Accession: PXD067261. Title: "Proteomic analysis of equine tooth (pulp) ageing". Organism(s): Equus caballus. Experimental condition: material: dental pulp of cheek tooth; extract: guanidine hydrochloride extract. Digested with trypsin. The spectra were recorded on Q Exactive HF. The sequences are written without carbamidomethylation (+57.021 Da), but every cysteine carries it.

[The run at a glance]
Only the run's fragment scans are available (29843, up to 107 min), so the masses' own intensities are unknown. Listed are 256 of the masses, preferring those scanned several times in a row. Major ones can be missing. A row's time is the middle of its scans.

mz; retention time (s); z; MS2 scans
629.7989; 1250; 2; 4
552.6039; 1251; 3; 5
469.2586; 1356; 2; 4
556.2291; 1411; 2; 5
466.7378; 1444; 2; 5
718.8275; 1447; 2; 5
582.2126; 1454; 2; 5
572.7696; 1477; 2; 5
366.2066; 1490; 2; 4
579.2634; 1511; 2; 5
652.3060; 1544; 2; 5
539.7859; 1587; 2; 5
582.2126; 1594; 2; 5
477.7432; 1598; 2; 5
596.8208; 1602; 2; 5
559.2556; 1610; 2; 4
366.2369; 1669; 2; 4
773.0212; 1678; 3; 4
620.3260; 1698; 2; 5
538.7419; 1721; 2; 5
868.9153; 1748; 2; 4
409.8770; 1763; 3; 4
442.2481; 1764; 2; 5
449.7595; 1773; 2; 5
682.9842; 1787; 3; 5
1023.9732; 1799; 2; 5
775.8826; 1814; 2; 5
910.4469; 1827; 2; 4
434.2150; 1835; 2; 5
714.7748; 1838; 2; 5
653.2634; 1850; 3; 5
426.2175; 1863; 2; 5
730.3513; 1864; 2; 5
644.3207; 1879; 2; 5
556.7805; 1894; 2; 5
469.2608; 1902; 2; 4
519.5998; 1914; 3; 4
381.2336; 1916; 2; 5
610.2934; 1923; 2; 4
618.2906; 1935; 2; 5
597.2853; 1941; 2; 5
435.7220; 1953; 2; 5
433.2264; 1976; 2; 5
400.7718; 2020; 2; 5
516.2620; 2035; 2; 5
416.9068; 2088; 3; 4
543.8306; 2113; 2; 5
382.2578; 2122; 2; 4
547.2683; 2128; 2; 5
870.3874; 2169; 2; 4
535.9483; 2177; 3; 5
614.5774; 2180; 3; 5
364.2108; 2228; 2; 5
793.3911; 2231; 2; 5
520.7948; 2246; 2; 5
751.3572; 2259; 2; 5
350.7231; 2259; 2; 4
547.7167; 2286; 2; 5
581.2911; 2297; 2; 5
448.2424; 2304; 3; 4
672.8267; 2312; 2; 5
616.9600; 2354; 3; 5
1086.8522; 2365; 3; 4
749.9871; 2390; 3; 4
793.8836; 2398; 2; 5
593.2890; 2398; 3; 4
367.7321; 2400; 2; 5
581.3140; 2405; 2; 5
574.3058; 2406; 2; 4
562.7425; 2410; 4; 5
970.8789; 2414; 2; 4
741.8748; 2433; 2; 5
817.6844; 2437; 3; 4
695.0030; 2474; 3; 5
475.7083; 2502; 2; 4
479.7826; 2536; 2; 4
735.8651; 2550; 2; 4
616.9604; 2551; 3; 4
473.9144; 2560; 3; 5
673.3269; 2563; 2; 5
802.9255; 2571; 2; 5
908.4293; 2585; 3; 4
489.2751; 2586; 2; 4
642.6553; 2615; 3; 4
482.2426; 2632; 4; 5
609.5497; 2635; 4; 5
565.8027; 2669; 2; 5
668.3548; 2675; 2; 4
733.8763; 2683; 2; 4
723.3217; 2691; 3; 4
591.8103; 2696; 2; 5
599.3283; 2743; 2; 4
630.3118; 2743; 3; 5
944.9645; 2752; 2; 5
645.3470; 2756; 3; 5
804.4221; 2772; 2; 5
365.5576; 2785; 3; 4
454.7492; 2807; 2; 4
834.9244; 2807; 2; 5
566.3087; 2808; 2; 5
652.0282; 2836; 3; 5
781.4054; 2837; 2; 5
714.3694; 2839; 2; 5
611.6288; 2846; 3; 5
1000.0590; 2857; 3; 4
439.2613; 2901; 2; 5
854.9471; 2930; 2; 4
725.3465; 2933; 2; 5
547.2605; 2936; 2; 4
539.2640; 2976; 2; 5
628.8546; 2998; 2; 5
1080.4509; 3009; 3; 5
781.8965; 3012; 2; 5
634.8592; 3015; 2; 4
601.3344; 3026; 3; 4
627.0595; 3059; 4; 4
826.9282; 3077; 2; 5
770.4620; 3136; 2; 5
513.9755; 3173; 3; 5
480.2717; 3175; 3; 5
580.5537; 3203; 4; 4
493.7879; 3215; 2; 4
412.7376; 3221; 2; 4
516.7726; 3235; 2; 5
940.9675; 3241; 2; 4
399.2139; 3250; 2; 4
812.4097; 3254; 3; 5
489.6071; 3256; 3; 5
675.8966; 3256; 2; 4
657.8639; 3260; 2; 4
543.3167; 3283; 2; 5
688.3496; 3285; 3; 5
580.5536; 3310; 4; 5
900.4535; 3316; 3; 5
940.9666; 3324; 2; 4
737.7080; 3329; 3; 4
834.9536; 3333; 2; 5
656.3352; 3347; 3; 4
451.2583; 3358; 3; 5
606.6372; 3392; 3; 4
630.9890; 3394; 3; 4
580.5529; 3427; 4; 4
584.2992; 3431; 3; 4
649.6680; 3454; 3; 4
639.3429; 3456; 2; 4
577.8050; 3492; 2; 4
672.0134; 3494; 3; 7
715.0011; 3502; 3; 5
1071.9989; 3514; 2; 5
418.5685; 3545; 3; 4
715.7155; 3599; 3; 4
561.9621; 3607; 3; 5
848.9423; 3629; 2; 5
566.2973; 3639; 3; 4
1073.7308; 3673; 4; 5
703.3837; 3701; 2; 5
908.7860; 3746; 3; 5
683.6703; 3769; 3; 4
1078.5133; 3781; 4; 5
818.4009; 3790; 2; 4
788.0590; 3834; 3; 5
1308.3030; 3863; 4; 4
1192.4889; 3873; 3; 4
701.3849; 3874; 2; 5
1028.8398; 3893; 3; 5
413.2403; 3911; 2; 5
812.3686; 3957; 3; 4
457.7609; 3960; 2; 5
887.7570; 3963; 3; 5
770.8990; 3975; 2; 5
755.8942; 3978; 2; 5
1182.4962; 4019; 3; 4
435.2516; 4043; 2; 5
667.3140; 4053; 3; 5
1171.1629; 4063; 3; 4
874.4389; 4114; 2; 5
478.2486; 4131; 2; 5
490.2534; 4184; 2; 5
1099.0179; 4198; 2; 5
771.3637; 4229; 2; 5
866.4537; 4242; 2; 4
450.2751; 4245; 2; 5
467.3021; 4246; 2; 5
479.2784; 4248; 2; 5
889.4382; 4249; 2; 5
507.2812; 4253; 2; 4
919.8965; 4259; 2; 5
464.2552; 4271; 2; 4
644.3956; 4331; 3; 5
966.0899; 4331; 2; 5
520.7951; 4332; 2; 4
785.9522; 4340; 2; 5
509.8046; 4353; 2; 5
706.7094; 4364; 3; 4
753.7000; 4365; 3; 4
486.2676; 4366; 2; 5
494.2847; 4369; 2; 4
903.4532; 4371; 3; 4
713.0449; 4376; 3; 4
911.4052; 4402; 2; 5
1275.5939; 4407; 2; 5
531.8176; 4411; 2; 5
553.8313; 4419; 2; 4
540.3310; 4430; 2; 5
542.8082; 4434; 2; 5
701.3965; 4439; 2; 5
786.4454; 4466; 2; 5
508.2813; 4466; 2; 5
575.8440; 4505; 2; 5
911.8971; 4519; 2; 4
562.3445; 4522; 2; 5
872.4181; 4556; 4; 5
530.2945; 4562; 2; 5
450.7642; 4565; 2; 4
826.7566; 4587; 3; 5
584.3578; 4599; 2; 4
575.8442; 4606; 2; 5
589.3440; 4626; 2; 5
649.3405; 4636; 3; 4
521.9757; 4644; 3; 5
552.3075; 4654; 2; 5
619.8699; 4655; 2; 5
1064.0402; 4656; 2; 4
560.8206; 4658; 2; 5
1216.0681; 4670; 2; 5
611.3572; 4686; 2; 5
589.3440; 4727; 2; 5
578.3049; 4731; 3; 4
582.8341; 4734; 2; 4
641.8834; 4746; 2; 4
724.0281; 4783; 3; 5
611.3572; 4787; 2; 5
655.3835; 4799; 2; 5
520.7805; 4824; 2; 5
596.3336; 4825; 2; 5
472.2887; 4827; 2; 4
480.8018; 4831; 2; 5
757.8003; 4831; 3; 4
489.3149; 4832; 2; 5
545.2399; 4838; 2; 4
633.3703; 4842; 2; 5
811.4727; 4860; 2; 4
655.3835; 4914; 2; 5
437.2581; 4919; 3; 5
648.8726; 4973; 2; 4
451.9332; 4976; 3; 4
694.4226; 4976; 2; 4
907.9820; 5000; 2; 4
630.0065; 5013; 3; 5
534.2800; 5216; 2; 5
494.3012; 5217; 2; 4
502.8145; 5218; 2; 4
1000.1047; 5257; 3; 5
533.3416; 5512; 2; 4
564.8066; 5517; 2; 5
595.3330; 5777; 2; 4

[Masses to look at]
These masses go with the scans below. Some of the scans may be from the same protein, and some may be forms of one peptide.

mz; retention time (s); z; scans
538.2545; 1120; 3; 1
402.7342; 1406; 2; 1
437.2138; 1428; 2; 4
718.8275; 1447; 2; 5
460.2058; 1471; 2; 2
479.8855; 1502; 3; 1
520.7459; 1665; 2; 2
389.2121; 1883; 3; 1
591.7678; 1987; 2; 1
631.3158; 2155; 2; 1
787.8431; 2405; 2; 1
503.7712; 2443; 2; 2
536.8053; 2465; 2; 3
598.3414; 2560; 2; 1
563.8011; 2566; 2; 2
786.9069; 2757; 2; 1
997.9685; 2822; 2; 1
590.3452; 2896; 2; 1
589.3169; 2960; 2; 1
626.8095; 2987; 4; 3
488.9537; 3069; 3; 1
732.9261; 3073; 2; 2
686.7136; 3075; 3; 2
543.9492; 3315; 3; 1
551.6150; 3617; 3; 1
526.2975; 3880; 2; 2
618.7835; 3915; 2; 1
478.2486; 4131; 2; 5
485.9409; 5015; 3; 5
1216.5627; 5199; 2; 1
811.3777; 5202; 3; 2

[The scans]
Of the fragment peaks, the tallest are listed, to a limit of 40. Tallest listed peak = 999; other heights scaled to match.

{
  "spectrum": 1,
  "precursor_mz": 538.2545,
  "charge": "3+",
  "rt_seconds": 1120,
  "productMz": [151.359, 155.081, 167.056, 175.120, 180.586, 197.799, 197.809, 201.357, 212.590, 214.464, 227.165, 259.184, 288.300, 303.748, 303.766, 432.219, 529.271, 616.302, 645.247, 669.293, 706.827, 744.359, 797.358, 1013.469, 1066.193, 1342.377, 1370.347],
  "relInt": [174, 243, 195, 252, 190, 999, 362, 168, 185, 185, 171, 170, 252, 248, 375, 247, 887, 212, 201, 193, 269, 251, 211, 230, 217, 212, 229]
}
Fragment ions: {"175.120": "y1+", "432.219": "y4+", "529.271": "y5+", "616.302": "y6+", "744.359": "y7+", "1013.469": "y10+", "706.827": "y14++"}
Plausible peptides:
1) AGAGGERPGDQSPGAER selected as M+1 [90%]

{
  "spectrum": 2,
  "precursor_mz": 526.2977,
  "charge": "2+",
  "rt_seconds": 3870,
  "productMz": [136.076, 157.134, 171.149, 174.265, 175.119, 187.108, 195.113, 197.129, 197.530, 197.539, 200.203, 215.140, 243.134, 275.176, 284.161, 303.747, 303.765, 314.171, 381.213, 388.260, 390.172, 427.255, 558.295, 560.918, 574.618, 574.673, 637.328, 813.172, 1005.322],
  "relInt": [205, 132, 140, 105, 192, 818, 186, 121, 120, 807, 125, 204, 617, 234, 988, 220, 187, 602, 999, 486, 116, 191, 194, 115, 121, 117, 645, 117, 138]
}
Fragment ions: {"187.108": "y2+", "284.161": "y3+", "381.213": "y4+", "243.134": "b2+", "314.171": "b3+", "427.255": "b4+", "215.140": "a2+", "195.113": "internal PP"}
Plausible peptides:
1) LEAIIMPPPA [98%]

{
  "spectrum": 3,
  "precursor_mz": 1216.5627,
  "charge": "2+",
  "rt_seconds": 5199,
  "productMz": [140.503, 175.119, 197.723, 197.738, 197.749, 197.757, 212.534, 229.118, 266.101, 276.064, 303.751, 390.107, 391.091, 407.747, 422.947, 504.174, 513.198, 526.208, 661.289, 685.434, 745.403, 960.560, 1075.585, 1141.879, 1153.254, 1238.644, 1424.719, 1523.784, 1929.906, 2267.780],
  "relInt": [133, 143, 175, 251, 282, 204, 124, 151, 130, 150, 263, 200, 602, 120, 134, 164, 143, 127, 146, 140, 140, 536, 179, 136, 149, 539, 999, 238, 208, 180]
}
Fragment ions: {"175.119": "y1+", "685.434": "y6+", "960.560": "y8+", "1075.585": "y9+", "1238.644": "y10+", "1424.719": "y12+", "1523.784": "y13+", "276.064": "b2+", "391.091": "b3+", "504.174": "b4+", "229.118": "internal DL"}
Plausible peptides:
1) N(+0.98)CDLFEEVGEYDFQNALIVR [99%]

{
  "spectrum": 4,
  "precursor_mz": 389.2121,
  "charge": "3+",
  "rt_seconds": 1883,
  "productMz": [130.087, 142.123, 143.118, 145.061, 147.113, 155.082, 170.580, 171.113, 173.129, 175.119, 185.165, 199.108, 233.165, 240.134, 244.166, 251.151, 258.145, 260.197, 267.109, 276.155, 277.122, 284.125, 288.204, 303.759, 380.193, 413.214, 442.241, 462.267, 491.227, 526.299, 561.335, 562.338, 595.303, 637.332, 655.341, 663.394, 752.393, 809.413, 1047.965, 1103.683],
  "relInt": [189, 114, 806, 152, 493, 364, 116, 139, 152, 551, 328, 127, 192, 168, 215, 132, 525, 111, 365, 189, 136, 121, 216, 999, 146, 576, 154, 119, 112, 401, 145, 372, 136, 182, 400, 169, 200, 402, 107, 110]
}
Fragment ions: {"147.113": "y1+", "276.155": "y2+", "413.214": "y3+", "526.299": "y4+", "655.341": "y5+", "752.393": "y6+", "809.413": "y7+", "145.061": "b2+", "258.145": "b3+", "130.087": "y1-NH3+", "637.332": "y5-H2O+", "240.134": "b3-H2O+", "284.125": "internal GPE", "380.193": "internal ELH"}
Plausible peptides:
1) SGLVGPELHEK [99%]

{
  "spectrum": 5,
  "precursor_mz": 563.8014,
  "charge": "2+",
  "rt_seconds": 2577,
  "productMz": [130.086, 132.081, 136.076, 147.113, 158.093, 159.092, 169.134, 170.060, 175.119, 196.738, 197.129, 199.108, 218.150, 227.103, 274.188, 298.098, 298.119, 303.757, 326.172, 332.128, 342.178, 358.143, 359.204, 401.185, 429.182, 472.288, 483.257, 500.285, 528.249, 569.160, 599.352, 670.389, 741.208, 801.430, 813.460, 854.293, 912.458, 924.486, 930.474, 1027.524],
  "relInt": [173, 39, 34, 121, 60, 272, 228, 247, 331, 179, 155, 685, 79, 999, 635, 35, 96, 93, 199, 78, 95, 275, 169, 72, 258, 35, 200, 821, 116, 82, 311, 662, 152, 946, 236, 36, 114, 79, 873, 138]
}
Fragment ions: {"175.119": "y1+", "274.188": "y2+", "500.285": "y4+", "599.352": "y5+", "670.389": "y6+", "801.430": "y7+", "930.474": "y8+", "1027.524": "y9+", "197.129": "b2+", "326.172": "b3+", "528.249": "b5+", "158.093": "y1-NH3+", "483.257": "y4-NH3+", "912.458": "y8-H2O+", "169.134": "a2+", "199.108": "internal PE-CO", "227.103": "internal PE", "332.128": "internal EMA", "358.143": "internal PEM", "429.182": "internal PEMA"}
Plausible peptides:
1) VPEMAVPEVR [99%]

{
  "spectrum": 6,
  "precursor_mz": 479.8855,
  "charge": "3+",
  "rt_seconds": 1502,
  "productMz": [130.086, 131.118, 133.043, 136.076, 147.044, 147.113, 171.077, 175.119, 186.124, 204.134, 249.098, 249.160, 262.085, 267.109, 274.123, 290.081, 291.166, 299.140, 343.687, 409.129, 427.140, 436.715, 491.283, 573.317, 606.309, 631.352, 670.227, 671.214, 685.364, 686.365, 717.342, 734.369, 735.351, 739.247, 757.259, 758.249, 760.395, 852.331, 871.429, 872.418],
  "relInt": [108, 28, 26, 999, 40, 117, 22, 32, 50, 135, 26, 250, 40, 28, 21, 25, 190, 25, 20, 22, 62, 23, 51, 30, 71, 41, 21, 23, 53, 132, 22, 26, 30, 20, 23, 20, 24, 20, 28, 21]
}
Fragment ions: {"147.113": "y1+", "204.134": "y2+", "291.166": "y3+", "491.283": "y5+", "606.309": "y6+", "734.369": "y7+", "871.429": "y8+", "130.086": "y1-NH3+", "186.124": "y2-H2O+", "717.342": "y7-NH3+", "249.160": "a2+", "249.098": "internal EH-H2O", "262.085": "internal CE-CO", "267.109": "internal EH", "274.123": "internal IC", "290.081": "internal CE", "409.129": "internal CEH-H2O", "427.140": "internal CEH", "133.043": "Imm-C(cam)", "136.076": "Imm-Y"}
Plausible peptides:
1) YICEHQDSISGK selected as M+1 [55%]
2) YICEHQ(+0.98)DSISGK [35%]
Either deamidation, or the instrument picked a heavier isotope.

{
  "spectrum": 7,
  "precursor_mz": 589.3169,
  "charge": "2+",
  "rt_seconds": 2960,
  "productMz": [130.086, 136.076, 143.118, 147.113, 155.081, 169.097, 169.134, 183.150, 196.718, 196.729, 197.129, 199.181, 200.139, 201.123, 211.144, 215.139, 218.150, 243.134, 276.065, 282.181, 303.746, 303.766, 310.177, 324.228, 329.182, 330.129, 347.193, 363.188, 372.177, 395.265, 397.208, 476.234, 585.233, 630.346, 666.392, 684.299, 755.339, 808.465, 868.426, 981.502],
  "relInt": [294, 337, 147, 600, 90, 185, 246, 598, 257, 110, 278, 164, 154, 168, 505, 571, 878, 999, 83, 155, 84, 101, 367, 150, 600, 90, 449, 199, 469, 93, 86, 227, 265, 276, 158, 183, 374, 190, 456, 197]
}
Fragment ions: {"147.113": "y1+", "310.177": "y2+", "585.233": "y4+", "684.299": "y5+", "755.339": "y6+", "868.426": "y7+", "981.502": "y8+", "197.129": "b2+", "130.086": "y1-NH3+", "169.134": "a2+", "324.228": "internal PLL", "395.265": "internal PLLA", "136.076": "Imm-Y"}
Plausible peptides:
1) VPLLAVCDYK [99%]
Further peaks fit a co-eluting peptide: KGVNLPGAAVDLPAVSEK, charge 3, m/z 589.00; its peaks: y3+ 363.188, y6+ 630.346, b7+ 666.392, b9+ 808.465

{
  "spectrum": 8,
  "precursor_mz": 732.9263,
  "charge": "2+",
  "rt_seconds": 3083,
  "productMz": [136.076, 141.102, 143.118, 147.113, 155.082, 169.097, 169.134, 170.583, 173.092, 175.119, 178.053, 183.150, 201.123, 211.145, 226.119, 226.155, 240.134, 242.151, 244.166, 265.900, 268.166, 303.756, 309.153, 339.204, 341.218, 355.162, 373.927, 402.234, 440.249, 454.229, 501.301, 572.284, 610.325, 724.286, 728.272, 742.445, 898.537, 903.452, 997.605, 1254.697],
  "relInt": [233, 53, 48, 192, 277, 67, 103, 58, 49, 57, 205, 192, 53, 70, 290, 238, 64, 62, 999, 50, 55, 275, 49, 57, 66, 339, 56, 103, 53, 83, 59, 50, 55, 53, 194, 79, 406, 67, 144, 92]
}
Fragment ions: {"147.113": "y1+", "244.166": "y2+", "402.234": "y4+", "501.301": "y5+", "742.445": "y7+", "898.537": "y9+", "997.605": "y10+", "1254.697": "y13+", "211.145": "b2+", "268.166": "b3+", "339.204": "b4+", "226.155": "y2-H2O+", "183.150": "a2+", "141.102": "internal AP-CO", "155.082": "internal PG", "169.097": "internal AP", "226.119": "internal PGA", "242.151": "internal LQ", "341.218": "internal VLQ", "355.162": "internal PGAE", "454.229": "internal PGAEV"}
Plausible peptides:
1) LPGAEVGVLQVSAPK [99%]

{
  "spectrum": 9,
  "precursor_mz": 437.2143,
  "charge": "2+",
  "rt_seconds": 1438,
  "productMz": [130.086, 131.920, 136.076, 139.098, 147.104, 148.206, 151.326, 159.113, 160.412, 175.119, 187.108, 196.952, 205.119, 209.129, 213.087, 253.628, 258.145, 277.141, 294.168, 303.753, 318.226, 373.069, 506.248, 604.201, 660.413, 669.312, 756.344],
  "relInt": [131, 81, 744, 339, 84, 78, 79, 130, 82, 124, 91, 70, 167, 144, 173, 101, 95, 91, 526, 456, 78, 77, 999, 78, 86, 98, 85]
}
Fragment ions: {"205.119": "y2+", "294.168": "b2+", "506.248": "b4+", "253.628": "b4++", "669.312": "b5+", "756.344": "b6+", "187.108": "y2-H2O+", "277.141": "b2-NH3+", "213.087": "internal PD", "136.076": "Imm-Y"}
Plausible peptides:
1) RHPDYSV [90%]

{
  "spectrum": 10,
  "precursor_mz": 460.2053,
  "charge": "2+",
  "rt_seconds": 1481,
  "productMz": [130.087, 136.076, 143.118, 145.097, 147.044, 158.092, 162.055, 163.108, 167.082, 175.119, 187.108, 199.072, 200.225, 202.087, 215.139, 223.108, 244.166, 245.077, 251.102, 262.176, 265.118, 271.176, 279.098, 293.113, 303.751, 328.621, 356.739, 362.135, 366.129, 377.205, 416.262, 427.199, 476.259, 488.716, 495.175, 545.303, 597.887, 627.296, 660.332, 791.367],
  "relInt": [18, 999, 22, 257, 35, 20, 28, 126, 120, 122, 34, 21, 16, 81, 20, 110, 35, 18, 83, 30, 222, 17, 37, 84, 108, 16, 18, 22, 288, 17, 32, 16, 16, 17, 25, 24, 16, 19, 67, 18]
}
Fragment ions: none made
Plausible peptides: no confident match

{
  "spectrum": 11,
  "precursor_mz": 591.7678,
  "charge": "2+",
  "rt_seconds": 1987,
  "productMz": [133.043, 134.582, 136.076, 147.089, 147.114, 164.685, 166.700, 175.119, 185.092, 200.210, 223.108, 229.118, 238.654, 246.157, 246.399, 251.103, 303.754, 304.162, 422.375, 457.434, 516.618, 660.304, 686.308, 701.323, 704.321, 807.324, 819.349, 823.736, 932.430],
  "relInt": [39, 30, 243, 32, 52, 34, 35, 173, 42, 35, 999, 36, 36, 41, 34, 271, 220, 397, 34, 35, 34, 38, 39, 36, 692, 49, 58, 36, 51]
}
Fragment ions: {"175.119": "y1+", "304.162": "y2+", "704.321": "y6+", "819.349": "y7+", "932.430": "y8+", "251.103": "b2+", "686.308": "y6-H2O+", "223.108": "a2+", "185.092": "internal PS", "229.118": "internal LD", "136.076": "Imm-Y"}
Plausible peptides:
1) SYLDPSTDER [99%]

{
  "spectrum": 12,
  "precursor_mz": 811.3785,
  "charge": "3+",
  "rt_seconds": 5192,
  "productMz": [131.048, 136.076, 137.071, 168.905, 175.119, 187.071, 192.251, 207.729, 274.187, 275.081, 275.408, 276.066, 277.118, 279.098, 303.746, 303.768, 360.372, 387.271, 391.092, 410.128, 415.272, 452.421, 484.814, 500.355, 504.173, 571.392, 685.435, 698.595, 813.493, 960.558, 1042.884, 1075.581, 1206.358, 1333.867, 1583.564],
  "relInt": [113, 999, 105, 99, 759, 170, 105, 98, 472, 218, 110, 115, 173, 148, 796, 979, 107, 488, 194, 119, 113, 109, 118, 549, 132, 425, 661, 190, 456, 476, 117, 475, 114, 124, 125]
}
Same neutral mass as scan 3, at another charge and at about the same time. The peaks in common include that scan's b2+, b3+, b4+, y1+, y6+, y8+ and y9+.
Fragment ions: {"175.119": "y1+", "274.187": "y2+", "387.271": "y3+", "500.355": "y4+", "571.392": "y5+", "685.435": "y6+", "813.493": "y7+", "960.558": "y8+", "1075.581": "y9+", "276.066": "b2+", "391.092": "b3+", "504.173": "b4+", "187.071": "internal GE", "277.118": "internal FE", "279.098": "internal YD", "136.076": "Imm-Y"}
Plausible peptides:
1) N(+0.98)CDLFEEVGEYDFQNALIVR [90%]

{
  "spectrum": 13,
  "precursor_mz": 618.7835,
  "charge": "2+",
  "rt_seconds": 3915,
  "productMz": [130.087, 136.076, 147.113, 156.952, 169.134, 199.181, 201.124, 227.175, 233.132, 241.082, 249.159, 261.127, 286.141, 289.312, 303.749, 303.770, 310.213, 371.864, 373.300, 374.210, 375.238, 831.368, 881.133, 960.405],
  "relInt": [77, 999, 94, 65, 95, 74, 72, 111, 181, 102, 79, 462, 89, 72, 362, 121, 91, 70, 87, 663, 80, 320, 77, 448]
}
Fragment ions: none made
Plausible peptides: no confident match

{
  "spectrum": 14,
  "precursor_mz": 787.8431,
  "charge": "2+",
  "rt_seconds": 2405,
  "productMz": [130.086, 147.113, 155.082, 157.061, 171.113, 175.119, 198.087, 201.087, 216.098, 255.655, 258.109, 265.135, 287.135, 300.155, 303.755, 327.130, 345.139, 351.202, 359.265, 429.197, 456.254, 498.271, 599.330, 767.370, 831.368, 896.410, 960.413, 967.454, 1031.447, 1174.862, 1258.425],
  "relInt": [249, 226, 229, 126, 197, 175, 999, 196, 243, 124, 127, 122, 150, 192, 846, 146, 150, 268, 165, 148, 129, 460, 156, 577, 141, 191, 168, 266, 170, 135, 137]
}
Fragment ions: {"147.113": "y1+", "351.202": "y3+", "498.271": "y4+", "831.368": "y7+", "960.413": "y8+", "1031.447": "y9+", "216.098": "b3+", "287.135": "b4+", "130.086": "y1-NH3+", "767.370": "y7-CH4SO+", "896.410": "y8-CH4SO+", "967.454": "y9-CH4SO+", "198.087": "b3-H2O+", "201.087": "internal AE", "258.109": "internal EQ", "345.139": "internal SGAE"}
Plausible peptides:
1) ASGAEQAEGM(+15.99)EFGFK [99%]

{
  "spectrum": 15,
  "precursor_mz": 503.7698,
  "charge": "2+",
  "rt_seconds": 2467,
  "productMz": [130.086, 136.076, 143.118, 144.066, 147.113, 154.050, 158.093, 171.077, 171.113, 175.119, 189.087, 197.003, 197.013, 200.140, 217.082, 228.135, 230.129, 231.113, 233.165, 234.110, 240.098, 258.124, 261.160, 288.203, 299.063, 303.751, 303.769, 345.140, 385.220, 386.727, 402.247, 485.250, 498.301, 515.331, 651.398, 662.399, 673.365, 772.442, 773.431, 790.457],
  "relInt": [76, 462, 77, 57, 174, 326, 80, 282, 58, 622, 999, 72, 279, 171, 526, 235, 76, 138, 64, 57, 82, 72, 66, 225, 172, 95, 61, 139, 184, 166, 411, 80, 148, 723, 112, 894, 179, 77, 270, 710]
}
Fragment ions: {"175.119": "y1+", "288.203": "y2+", "402.247": "y3+", "515.331": "y4+", "662.399": "y5+", "790.457": "y6+", "217.082": "b2+", "345.140": "b3+", "158.093": "y1-NH3+", "385.220": "y3-NH3+", "498.301": "y4-NH3+", "773.431": "y6-NH3+", "189.087": "a2+", "200.140": "internal IN-CO", "228.135": "internal IN", "233.165": "internal FI-CO", "261.160": "internal FI"}
Plausible peptides:
1) SEQFINLR [99%]

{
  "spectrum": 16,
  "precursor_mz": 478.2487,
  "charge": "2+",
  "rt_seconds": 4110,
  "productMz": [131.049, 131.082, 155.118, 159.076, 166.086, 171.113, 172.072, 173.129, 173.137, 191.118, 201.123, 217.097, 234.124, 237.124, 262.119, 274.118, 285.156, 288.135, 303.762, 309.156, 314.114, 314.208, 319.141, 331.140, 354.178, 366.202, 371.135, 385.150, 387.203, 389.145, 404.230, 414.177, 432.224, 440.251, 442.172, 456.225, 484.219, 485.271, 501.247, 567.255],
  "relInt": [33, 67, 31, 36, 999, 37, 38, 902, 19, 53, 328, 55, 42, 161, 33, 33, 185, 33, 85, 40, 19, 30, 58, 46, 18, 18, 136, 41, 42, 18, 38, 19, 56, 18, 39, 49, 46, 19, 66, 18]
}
Fragment ions: {"166.086": "y1+", "237.124": "y2+", "201.123": "b2+", "314.208": "b3+", "485.271": "b5+", "567.255": "y5-H2O+", "173.129": "a2+", "131.082": "internal SA-CO", "159.076": "internal SA", "171.113": "internal LG", "172.072": "internal GN", "234.124": "internal NF-CO", "262.119": "internal NF", "285.156": "internal LGN", "319.141": "internal GNF", "432.224": "internal LGNF"}
Plausible peptides:
1) TVLGNFSAF [98%]

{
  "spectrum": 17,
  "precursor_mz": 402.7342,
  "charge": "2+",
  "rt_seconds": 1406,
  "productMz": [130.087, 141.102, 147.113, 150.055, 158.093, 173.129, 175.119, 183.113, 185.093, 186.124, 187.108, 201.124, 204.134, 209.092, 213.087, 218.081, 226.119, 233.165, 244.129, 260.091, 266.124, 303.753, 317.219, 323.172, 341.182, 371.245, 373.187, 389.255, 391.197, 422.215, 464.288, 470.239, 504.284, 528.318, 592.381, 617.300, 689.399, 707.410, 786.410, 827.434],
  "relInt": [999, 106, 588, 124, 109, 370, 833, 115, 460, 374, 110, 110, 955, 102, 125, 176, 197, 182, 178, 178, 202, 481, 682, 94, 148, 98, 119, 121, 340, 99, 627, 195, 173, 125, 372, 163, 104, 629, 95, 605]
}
Fragment ions: {"147.113": "y1+", "204.134": "y2+", "317.219": "y3+", "464.288": "y4+", "592.381": "y5+", "707.410": "y6+", "213.087": "b2+", "341.182": "b3+", "130.087": "y1-NH3+", "186.124": "y2-H2O+", "187.108": "y2-NH3+", "689.399": "y6-H2O+", "323.172": "b3-H2O+", "470.239": "b4-H2O+", "185.093": "a2+", "244.129": "internal DK", "389.255": "internal KFL", "391.197": "internal DKF", "504.284": "internal DKFL"}
Plausible peptides:
1) PDKFLGK [99%]

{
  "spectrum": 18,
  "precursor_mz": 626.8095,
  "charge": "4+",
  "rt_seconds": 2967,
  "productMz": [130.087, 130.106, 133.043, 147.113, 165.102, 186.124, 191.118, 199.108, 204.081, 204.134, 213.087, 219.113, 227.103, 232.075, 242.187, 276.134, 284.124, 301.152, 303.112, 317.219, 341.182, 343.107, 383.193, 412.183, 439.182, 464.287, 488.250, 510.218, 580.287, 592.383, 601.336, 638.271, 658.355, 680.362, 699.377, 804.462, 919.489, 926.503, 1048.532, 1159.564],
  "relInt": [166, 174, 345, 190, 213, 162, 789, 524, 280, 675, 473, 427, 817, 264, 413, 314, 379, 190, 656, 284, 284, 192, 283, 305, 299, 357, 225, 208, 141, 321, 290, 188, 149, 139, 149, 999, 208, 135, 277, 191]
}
Relative to scan 17, the neutral mass is about 1699.76 Da heavier. Recurring here: that scan's y1+, y2+, y3+, y4+ and y5+.
Fragment ions: {"147.113": "y1+", "204.134": "y2+", "317.219": "y3+", "464.287": "y4+", "592.383": "y5+", "804.462": "y7+", "919.489": "y8+", "1048.532": "y9+", "242.187": "b2+", "680.362": "b6+", "130.087": "y1-NH3+", "186.124": "y2-H2O+", "1159.564": "y10-NH3+", "580.287": "y10-NH3++", "284.124": "internal PDA", "303.112": "internal CAA", "341.182": "internal PDK", "412.183": "internal PDAQ", "439.182": "internal PEPD", "488.250": "internal PDKF", "510.218": "internal PEPDA", "601.336": "internal PDKFL", "658.355": "internal PDKFLG", "133.043": "Imm-C(cam)"}
Plausible peptides:
1) LKPEPDAQCAAFQEDPDKFLGK [90%]

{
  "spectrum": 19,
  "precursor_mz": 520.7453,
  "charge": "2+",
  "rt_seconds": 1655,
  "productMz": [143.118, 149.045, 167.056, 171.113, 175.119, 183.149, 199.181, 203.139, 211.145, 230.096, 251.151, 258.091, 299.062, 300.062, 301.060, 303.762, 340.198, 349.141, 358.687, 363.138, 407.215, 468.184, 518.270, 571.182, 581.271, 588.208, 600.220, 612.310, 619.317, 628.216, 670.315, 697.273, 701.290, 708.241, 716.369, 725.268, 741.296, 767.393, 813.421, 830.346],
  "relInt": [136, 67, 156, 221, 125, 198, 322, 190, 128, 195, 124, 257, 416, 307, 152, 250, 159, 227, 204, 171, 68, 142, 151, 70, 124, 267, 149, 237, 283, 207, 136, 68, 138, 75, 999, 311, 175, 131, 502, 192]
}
Fragment ions: {"203.139": "y2+", "340.198": "y3+", "670.315": "y6+", "830.346": "y7+", "211.145": "b2+", "701.290": "b6+", "183.149": "a2+"}
Plausible peptides:
1) LPCSENHLA [55%]
2) another sequence or form [45%]

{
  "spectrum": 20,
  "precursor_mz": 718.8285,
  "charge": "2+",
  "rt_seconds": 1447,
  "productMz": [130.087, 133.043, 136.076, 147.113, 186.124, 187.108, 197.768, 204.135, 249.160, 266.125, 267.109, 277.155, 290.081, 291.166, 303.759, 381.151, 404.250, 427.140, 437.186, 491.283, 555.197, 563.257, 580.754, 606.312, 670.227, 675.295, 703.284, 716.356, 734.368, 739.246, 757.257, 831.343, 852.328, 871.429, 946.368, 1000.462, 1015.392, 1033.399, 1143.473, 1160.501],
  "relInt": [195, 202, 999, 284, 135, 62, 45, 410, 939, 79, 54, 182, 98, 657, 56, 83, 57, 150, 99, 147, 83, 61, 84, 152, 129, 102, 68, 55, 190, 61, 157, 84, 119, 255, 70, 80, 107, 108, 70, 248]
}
Fragment ions: {"147.113": "y1+", "204.135": "y2+", "291.166": "y3+", "404.250": "y4+", "491.283": "y5+", "606.312": "y6+", "734.368": "y7+", "871.429": "y8+", "1000.462": "y9+", "1160.501": "y10+", "580.754": "y10++", "277.155": "b2+", "437.186": "b3+", "703.284": "b5+", "831.343": "b6+", "946.368": "b7+", "1033.399": "b8+", "130.087": "y1-NH3+", "186.124": "y2-H2O+", "187.108": "y2-NH3+", "716.356": "y7-H2O+", "1143.473": "y10-NH3+", "1015.392": "b8-H2O+", "249.160": "a2+", "675.295": "a5+", "266.125": "internal HQ", "267.109": "internal EH", "290.081": "internal CE", "381.151": "internal HQD", "427.140": "internal CEH", "555.197": "internal CEHQ", "133.043": "Imm-C(cam)", "136.076": "Imm-Y"}
Plausible peptides:
1) YICEHQDSISGK [99%]

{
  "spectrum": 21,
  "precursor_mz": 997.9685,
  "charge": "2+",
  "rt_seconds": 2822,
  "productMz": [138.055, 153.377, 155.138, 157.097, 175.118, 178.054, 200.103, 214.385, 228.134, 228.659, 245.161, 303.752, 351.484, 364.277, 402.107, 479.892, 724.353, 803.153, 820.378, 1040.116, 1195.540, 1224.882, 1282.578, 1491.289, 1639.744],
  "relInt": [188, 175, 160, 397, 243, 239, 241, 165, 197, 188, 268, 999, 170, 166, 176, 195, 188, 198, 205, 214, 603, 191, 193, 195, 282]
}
Fragment ions: {"175.118": "y1+", "1195.540": "y10+", "1282.578": "y11+", "1639.744": "y14+", "820.378": "y14++", "157.097": "b2+", "228.134": "b3+"}
Plausible peptides:
1) GVAQPPYSPGATIEYECR [90%]

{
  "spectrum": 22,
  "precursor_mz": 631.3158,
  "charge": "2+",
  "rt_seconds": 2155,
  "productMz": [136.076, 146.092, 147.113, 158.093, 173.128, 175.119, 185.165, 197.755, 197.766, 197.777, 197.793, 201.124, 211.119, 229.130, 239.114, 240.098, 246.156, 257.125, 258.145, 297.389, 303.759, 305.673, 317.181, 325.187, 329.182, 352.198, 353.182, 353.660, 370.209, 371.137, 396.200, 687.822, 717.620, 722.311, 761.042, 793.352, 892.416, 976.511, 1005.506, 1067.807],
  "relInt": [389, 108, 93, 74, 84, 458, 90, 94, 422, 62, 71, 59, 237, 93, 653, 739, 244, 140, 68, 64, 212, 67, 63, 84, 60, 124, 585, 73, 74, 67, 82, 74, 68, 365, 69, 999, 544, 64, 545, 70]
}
Fragment ions: {"175.119": "y1+", "246.156": "y2+", "722.311": "y6+", "793.352": "y7+", "892.416": "y8+", "1005.506": "y9+", "257.125": "b2+", "370.209": "b3+", "158.093": "y1-NH3+", "239.114": "b2-H2O+", "240.098": "b2-NH3+", "352.198": "b3-H2O+", "353.182": "b3-NH3+", "229.130": "a2+", "258.145": "internal VAS"}
Plausible peptides:
1) QQLVASMEEAR [99%]

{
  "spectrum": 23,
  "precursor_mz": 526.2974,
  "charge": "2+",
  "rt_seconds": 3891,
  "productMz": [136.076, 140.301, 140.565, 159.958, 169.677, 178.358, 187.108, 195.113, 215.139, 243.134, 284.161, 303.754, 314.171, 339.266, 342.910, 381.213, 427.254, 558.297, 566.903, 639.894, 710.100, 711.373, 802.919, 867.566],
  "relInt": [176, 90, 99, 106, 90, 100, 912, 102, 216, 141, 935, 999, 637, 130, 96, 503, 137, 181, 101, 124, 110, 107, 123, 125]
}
Same precursor as scan 2 and at about the same time. The peaks in common include scan 2's b2+, b3+, b4+, y2+, y3+ and y4+.
Fragment ions: {"187.108": "y2+", "284.161": "y3+", "381.213": "y4+", "243.134": "b2+", "314.171": "b3+", "427.254": "b4+", "215.139": "a2+", "195.113": "internal PP"}
Plausible peptides:
1) LEAIIMPPPA [98%]

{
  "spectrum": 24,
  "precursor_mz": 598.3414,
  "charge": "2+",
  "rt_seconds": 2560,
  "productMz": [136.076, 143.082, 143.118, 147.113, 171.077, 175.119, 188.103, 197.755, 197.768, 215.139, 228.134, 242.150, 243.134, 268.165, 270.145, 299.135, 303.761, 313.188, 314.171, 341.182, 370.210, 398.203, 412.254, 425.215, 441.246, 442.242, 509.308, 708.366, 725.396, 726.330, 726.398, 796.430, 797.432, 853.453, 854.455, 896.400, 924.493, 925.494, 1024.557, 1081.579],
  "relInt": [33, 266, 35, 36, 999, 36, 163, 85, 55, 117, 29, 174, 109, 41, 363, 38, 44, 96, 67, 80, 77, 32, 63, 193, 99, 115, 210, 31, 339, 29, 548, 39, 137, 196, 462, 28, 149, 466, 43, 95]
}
Fragment ions: {"147.113": "y1+", "412.254": "y4+", "509.308": "y5+", "243.134": "b2+", "314.171": "b3+", "215.139": "a2+"}
Plausible peptides:
1) LEAIIM(+15.99)PPPAK [90%]

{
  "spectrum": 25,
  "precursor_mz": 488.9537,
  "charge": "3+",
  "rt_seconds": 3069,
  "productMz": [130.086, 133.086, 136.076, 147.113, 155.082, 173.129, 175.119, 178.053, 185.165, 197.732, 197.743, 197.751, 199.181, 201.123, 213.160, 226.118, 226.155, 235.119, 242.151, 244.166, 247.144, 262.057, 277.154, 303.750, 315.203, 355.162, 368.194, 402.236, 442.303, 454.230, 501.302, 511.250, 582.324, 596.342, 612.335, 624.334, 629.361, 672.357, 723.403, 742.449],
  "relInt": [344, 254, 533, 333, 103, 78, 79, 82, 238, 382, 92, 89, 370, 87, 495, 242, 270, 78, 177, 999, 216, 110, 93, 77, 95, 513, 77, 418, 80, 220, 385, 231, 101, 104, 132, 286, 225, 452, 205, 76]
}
The same neutral mass as scan 8, in a different charge state and at about the same time. Recurring here: that scan's y1+, y2+, y4+, y5+ and y7+.
Fragment ions: {"147.113": "y1+", "244.166": "y2+", "315.203": "y3+", "402.236": "y4+", "501.302": "y5+", "629.361": "y6+", "742.449": "y7+", "624.334": "b7+", "723.403": "b8+", "130.086": "y1-NH3+", "226.155": "y2-H2O+", "242.151": "y5-H2O++", "612.335": "y6-NH3+", "596.342": "a7+", "226.118": "internal PGA", "355.162": "internal PGAE", "454.230": "internal PGAEV", "511.250": "internal PGAEVG"}
Plausible peptides:
1) LPGAEVGVLQVSAPK [99%]

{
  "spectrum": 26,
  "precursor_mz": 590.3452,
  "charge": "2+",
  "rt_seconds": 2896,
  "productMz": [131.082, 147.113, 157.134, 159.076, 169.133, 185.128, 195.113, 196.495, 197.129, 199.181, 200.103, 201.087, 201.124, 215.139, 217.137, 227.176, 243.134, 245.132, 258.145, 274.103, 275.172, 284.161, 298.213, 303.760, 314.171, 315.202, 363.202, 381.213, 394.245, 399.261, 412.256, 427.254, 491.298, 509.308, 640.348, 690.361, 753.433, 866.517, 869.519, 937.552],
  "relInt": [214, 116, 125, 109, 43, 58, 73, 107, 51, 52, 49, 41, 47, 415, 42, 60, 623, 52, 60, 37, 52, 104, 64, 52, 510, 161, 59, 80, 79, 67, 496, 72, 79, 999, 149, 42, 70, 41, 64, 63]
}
Compared with scan 24, this peptide measures about 15.99 Da lighter. Recurring here: scan 24's b2+, b3+, y1+, y4+ and y5+.
Fragment ions: {"147.113": "y1+", "315.202": "y3+", "412.256": "y4+", "509.308": "y5+", "640.348": "y6+", "753.433": "y7+", "866.517": "y8+", "937.552": "y9+", "243.134": "b2+", "314.171": "b3+", "427.254": "b4+", "201.124": "y2-NH3+", "394.245": "y4-H2O+", "215.139": "a2+", "399.261": "a4+", "157.134": "internal AI-CO", "185.128": "internal AI", "195.113": "internal PP", "199.181": "internal II-CO", "201.087": "internal EA", "217.137": "internal IM-CO", "227.176": "internal II", "245.132": "internal IM", "298.213": "internal AII", "363.202": "internal PPPA"}
Plausible peptides:
1) LEAIIMPPPAK [99%]

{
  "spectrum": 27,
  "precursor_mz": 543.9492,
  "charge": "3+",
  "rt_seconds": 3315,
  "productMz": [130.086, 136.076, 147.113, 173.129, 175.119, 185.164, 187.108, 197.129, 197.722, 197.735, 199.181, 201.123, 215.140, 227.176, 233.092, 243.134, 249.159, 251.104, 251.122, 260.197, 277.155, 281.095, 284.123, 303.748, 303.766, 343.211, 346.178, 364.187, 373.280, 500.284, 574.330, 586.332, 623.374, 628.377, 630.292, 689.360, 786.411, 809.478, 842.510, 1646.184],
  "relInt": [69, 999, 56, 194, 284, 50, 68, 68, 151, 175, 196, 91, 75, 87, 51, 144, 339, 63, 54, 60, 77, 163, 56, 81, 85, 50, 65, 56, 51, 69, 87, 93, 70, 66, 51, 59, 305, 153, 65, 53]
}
Fragment ions: {"175.119": "y1+", "574.330": "y5+", "689.360": "y6+", "786.411": "y7+", "243.134": "b2+", "630.292": "b5+", "215.140": "a2+"}
Plausible peptides:
1) LEICNLTPDALQSR [90%]
Further peaks fit a co-eluting peptide: LYSVSYLLK, charge 2, m/z 543.32; its peaks: y1+ 147.113, y2+ 260.197, b2+ 277.155, b3+ 364.187, y3+ 373.280, y5+ 623.374, y7+ 809.478

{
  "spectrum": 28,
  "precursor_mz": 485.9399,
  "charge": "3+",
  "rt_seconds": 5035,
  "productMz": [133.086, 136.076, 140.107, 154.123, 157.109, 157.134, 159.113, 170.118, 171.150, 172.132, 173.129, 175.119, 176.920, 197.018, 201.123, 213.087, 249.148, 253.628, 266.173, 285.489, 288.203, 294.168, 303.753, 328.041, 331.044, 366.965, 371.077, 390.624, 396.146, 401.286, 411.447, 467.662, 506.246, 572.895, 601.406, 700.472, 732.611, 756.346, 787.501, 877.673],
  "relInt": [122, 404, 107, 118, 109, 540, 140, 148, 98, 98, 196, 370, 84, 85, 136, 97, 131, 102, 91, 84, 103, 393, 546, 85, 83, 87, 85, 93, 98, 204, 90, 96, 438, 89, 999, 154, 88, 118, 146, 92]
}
Compared with scan 9, this peptide measures about 582.38 Da heavier. Recurring here: that scan's b2+, b4+, b4++ and b6+. Shifted by that mass: scan 9's y2+ to 787.501 (y7+ here).
Fragment ions: {"175.119": "y1+", "288.203": "y2+", "401.286": "y3+", "601.406": "y5+", "700.472": "y6+", "787.501": "y7+", "294.168": "b2+", "506.246": "b4+", "253.628": "b4++", "756.346": "b6+", "157.109": "y1-H2O+", "266.173": "a2+", "173.129": "internal SL-CO", "201.123": "internal SL", "213.087": "internal PD", "136.076": "Imm-Y"}
Plausible peptides:
1) RHPDYSVSLLLR [99%]

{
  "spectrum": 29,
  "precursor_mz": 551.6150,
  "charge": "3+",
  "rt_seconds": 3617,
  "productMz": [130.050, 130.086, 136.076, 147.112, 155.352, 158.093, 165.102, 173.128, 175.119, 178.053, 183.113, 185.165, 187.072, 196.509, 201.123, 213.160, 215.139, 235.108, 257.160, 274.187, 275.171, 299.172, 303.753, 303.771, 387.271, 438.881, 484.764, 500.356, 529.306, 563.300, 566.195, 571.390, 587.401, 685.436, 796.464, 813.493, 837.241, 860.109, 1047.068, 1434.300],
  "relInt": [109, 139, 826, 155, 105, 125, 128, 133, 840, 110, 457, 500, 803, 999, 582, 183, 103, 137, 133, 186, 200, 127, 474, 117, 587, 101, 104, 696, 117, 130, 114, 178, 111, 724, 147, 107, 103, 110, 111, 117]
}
Relative to scan 12, the neutral mass is about 779.29 Da lighter. The peaks in common include that scan's y1+, y2+, y3+, y4+, y5+, y6+ and y7+.
Fragment ions: {"175.119": "y1+", "274.187": "y2+", "387.271": "y3+", "500.356": "y4+", "571.390": "y5+", "685.436": "y6+", "813.493": "y7+", "158.093": "y1-NH3+", "257.160": "y2-NH3+", "796.464": "y7-NH3+", "201.123": "a2+", "185.165": "internal IV-CO", "187.072": "internal GE", "213.160": "internal IV", "299.172": "internal NAL", "136.076": "Imm-Y"}
Plausible peptides:
1) EVGEYDFQNALIVR [99%]

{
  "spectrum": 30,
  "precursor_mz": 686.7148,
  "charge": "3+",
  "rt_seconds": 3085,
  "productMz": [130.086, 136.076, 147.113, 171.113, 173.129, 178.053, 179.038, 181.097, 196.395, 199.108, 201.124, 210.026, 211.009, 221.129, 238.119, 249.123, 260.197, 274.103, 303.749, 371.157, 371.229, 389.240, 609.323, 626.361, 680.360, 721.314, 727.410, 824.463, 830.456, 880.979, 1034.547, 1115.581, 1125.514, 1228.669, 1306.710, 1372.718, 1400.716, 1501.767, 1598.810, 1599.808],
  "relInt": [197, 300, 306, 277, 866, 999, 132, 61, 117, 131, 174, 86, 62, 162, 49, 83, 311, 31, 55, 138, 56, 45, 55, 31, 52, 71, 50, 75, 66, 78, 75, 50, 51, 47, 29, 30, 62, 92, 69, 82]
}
Fragment ions: {"147.113": "y1+", "260.197": "y2+", "389.240": "y3+", "609.323": "y5+", "680.360": "y6+", "1034.547": "y10+", "830.456": "y16++", "880.979": "y17++", "201.124": "b2+", "130.086": "y1-NH3+", "371.229": "y3-H2O+", "173.129": "a2+", "171.113": "internal VA", "181.097": "internal PT-H2O", "199.108": "internal PT", "274.103": "internal TGD", "371.157": "internal PTGD", "136.076": "Imm-Y"}
Plausible peptides:
1) TVPTGDLALRPGTVAGYEIK [90%]

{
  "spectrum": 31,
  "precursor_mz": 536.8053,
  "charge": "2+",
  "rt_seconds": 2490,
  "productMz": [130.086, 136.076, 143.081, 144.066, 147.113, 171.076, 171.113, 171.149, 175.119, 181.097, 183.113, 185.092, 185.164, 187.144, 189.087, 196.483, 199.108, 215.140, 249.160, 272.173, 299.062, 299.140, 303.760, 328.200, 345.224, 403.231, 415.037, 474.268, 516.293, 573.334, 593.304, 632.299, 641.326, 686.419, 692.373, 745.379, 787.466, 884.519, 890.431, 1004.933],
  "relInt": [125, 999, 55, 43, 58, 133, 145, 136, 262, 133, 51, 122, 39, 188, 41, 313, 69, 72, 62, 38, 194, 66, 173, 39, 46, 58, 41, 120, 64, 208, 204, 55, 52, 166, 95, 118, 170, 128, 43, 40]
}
Fragment ions: {"175.119": "y1+", "345.224": "y3+", "474.268": "y4+", "573.334": "y5+", "686.419": "y6+", "787.466": "y7+", "884.519": "y8+", "189.087": "b2+", "328.200": "y3-NH3+", "171.076": "b2-H2O+"}
Plausible peptides:
1) STPTLVEIGR [99%]

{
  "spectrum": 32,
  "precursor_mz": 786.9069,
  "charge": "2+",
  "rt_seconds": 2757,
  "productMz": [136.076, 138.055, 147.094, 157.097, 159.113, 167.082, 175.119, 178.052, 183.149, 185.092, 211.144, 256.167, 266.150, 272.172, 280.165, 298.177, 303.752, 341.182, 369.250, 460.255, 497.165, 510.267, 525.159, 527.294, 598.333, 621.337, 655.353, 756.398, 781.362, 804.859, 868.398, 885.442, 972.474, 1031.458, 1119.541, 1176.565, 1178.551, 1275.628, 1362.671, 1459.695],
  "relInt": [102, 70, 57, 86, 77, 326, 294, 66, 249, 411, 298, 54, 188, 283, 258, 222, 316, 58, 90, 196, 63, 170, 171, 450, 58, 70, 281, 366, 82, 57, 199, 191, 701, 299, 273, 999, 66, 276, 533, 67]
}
Fragment ions: {"175.119": "y1+", "527.294": "y5+", "598.333": "y6+", "655.353": "y7+", "756.398": "y8+", "885.442": "y9+", "972.474": "y10+", "1119.541": "y11+", "1176.565": "y12+", "1275.628": "y13+", "1362.671": "y14+", "211.144": "b2+", "298.177": "b3+", "510.267": "y5-NH3+", "280.165": "b3-H2O+", "183.149": "a2+", "157.097": "internal VG", "167.082": "internal PS-H2O", "185.092": "internal PS", "341.182": "internal PSVG"}
Plausible peptides:
1) LPSVGFSETGAPGPTR [99%]

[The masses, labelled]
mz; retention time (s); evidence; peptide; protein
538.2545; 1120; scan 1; AGAGGERPGDQSPGAER selected as M+1; PRX
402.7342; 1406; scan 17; PDKFLGK; ALB
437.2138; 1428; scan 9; RHPDYSV; ALB
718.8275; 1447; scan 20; YICEHQDSISGK; ALB
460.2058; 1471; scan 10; unknown; -
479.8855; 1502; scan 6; YICEHQDSISGK selected as M+1 (uncertain); ALB
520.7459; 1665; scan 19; LPCSENHLA (uncertain); ALB, if the peptide is right
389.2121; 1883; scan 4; SGLVGPELHEK; PLEC
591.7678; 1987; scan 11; SYLDPSTDER; PLEC
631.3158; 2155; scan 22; QQLVASMEEAR; PLEC
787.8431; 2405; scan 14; ASGAEQAEGM(+15.99)EFGFK; PRX
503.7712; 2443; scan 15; SEQFINLR; CAPN1
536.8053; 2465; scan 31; STPTLVEIGR; ALB
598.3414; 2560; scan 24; LEAIIM(+15.99)PPPAK; MACROH2A1
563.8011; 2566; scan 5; VPEMAVPEVR; PRX
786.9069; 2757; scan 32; LPSVGFSETGAPGPTR; PRX
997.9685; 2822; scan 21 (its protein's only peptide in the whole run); GVAQPPYSPGATIEYECR; Membrane cofactor protein (A0A3Q2HHC7) (rests on one peptide)
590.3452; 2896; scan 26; LEAIIMPPPAK; MACROH2A1
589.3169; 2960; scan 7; VPLLAVCDYK; PLEC
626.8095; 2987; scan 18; LKPEPDAQCAAFQEDPDKFLGK; ALB
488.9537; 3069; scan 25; LPGAEVGVLQVSAPK; PRX
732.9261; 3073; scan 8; LPGAEVGVLQVSAPK; PRX
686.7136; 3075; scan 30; TVPTGDLALRPGTVAGYEIK; PRX
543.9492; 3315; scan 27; LEICNLTPDALQSR; CAPN1
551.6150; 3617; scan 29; EVGEYDFQNALIVR; ALB
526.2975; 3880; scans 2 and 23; LEAIIMPPPA; MACROH2A1
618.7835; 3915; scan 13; unknown; -
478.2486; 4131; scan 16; TVLGNFSAF; ALB
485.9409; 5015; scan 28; RHPDYSVSLLLR; ALB
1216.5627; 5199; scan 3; N(+0.98)CDLFEEVGEYDFQNALIVR; ALB
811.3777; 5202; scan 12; N(+0.98)CDLFEEVGEYDFQNALIVR; ALB

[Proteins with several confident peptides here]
- Scans 1, 5, 8, 14, 25, 30 and 32: 6 peptides of Periaxin (PRX, A0A3Q2I4C1). These scans cover residues 99-118, 242-256, 479-488, 746-760, 1212-1228 and 1393-1408 of its 1417 residues.
- Scans 2, 23, 24 and 26: 2 peptides of MacroH2A.1 histone (MACROH2A1, A0A3Q2HWE7). These scans cover residues 124-134 of its 411 residues.
- Scans 3, 6, 9, 12, 16, 17, 18, 20, 28, 29 and 31: 9 peptides of Albumin (ALB, P35747). These scans cover residues 139-160, 286-297, 360-371, 414-433, 442-451 and 569-577 of its 607 residues. Scan 19 may belong here too.
- Scans 4, 7, 11 and 22: 4 peptides of Plectin (PLEC, A0A9L0RSR0). These scans cover residues 1037-1046, 2776-2786, 3314-3324 and 4075-4084 of its 4777 residues.
- Scans 15 and 27: 2 peptides of Calpain-1 catalytic subunit (CAPN1, A0A9L0T9Z7). These scans cover residues 362-375 and 489-496 of its 729 residues.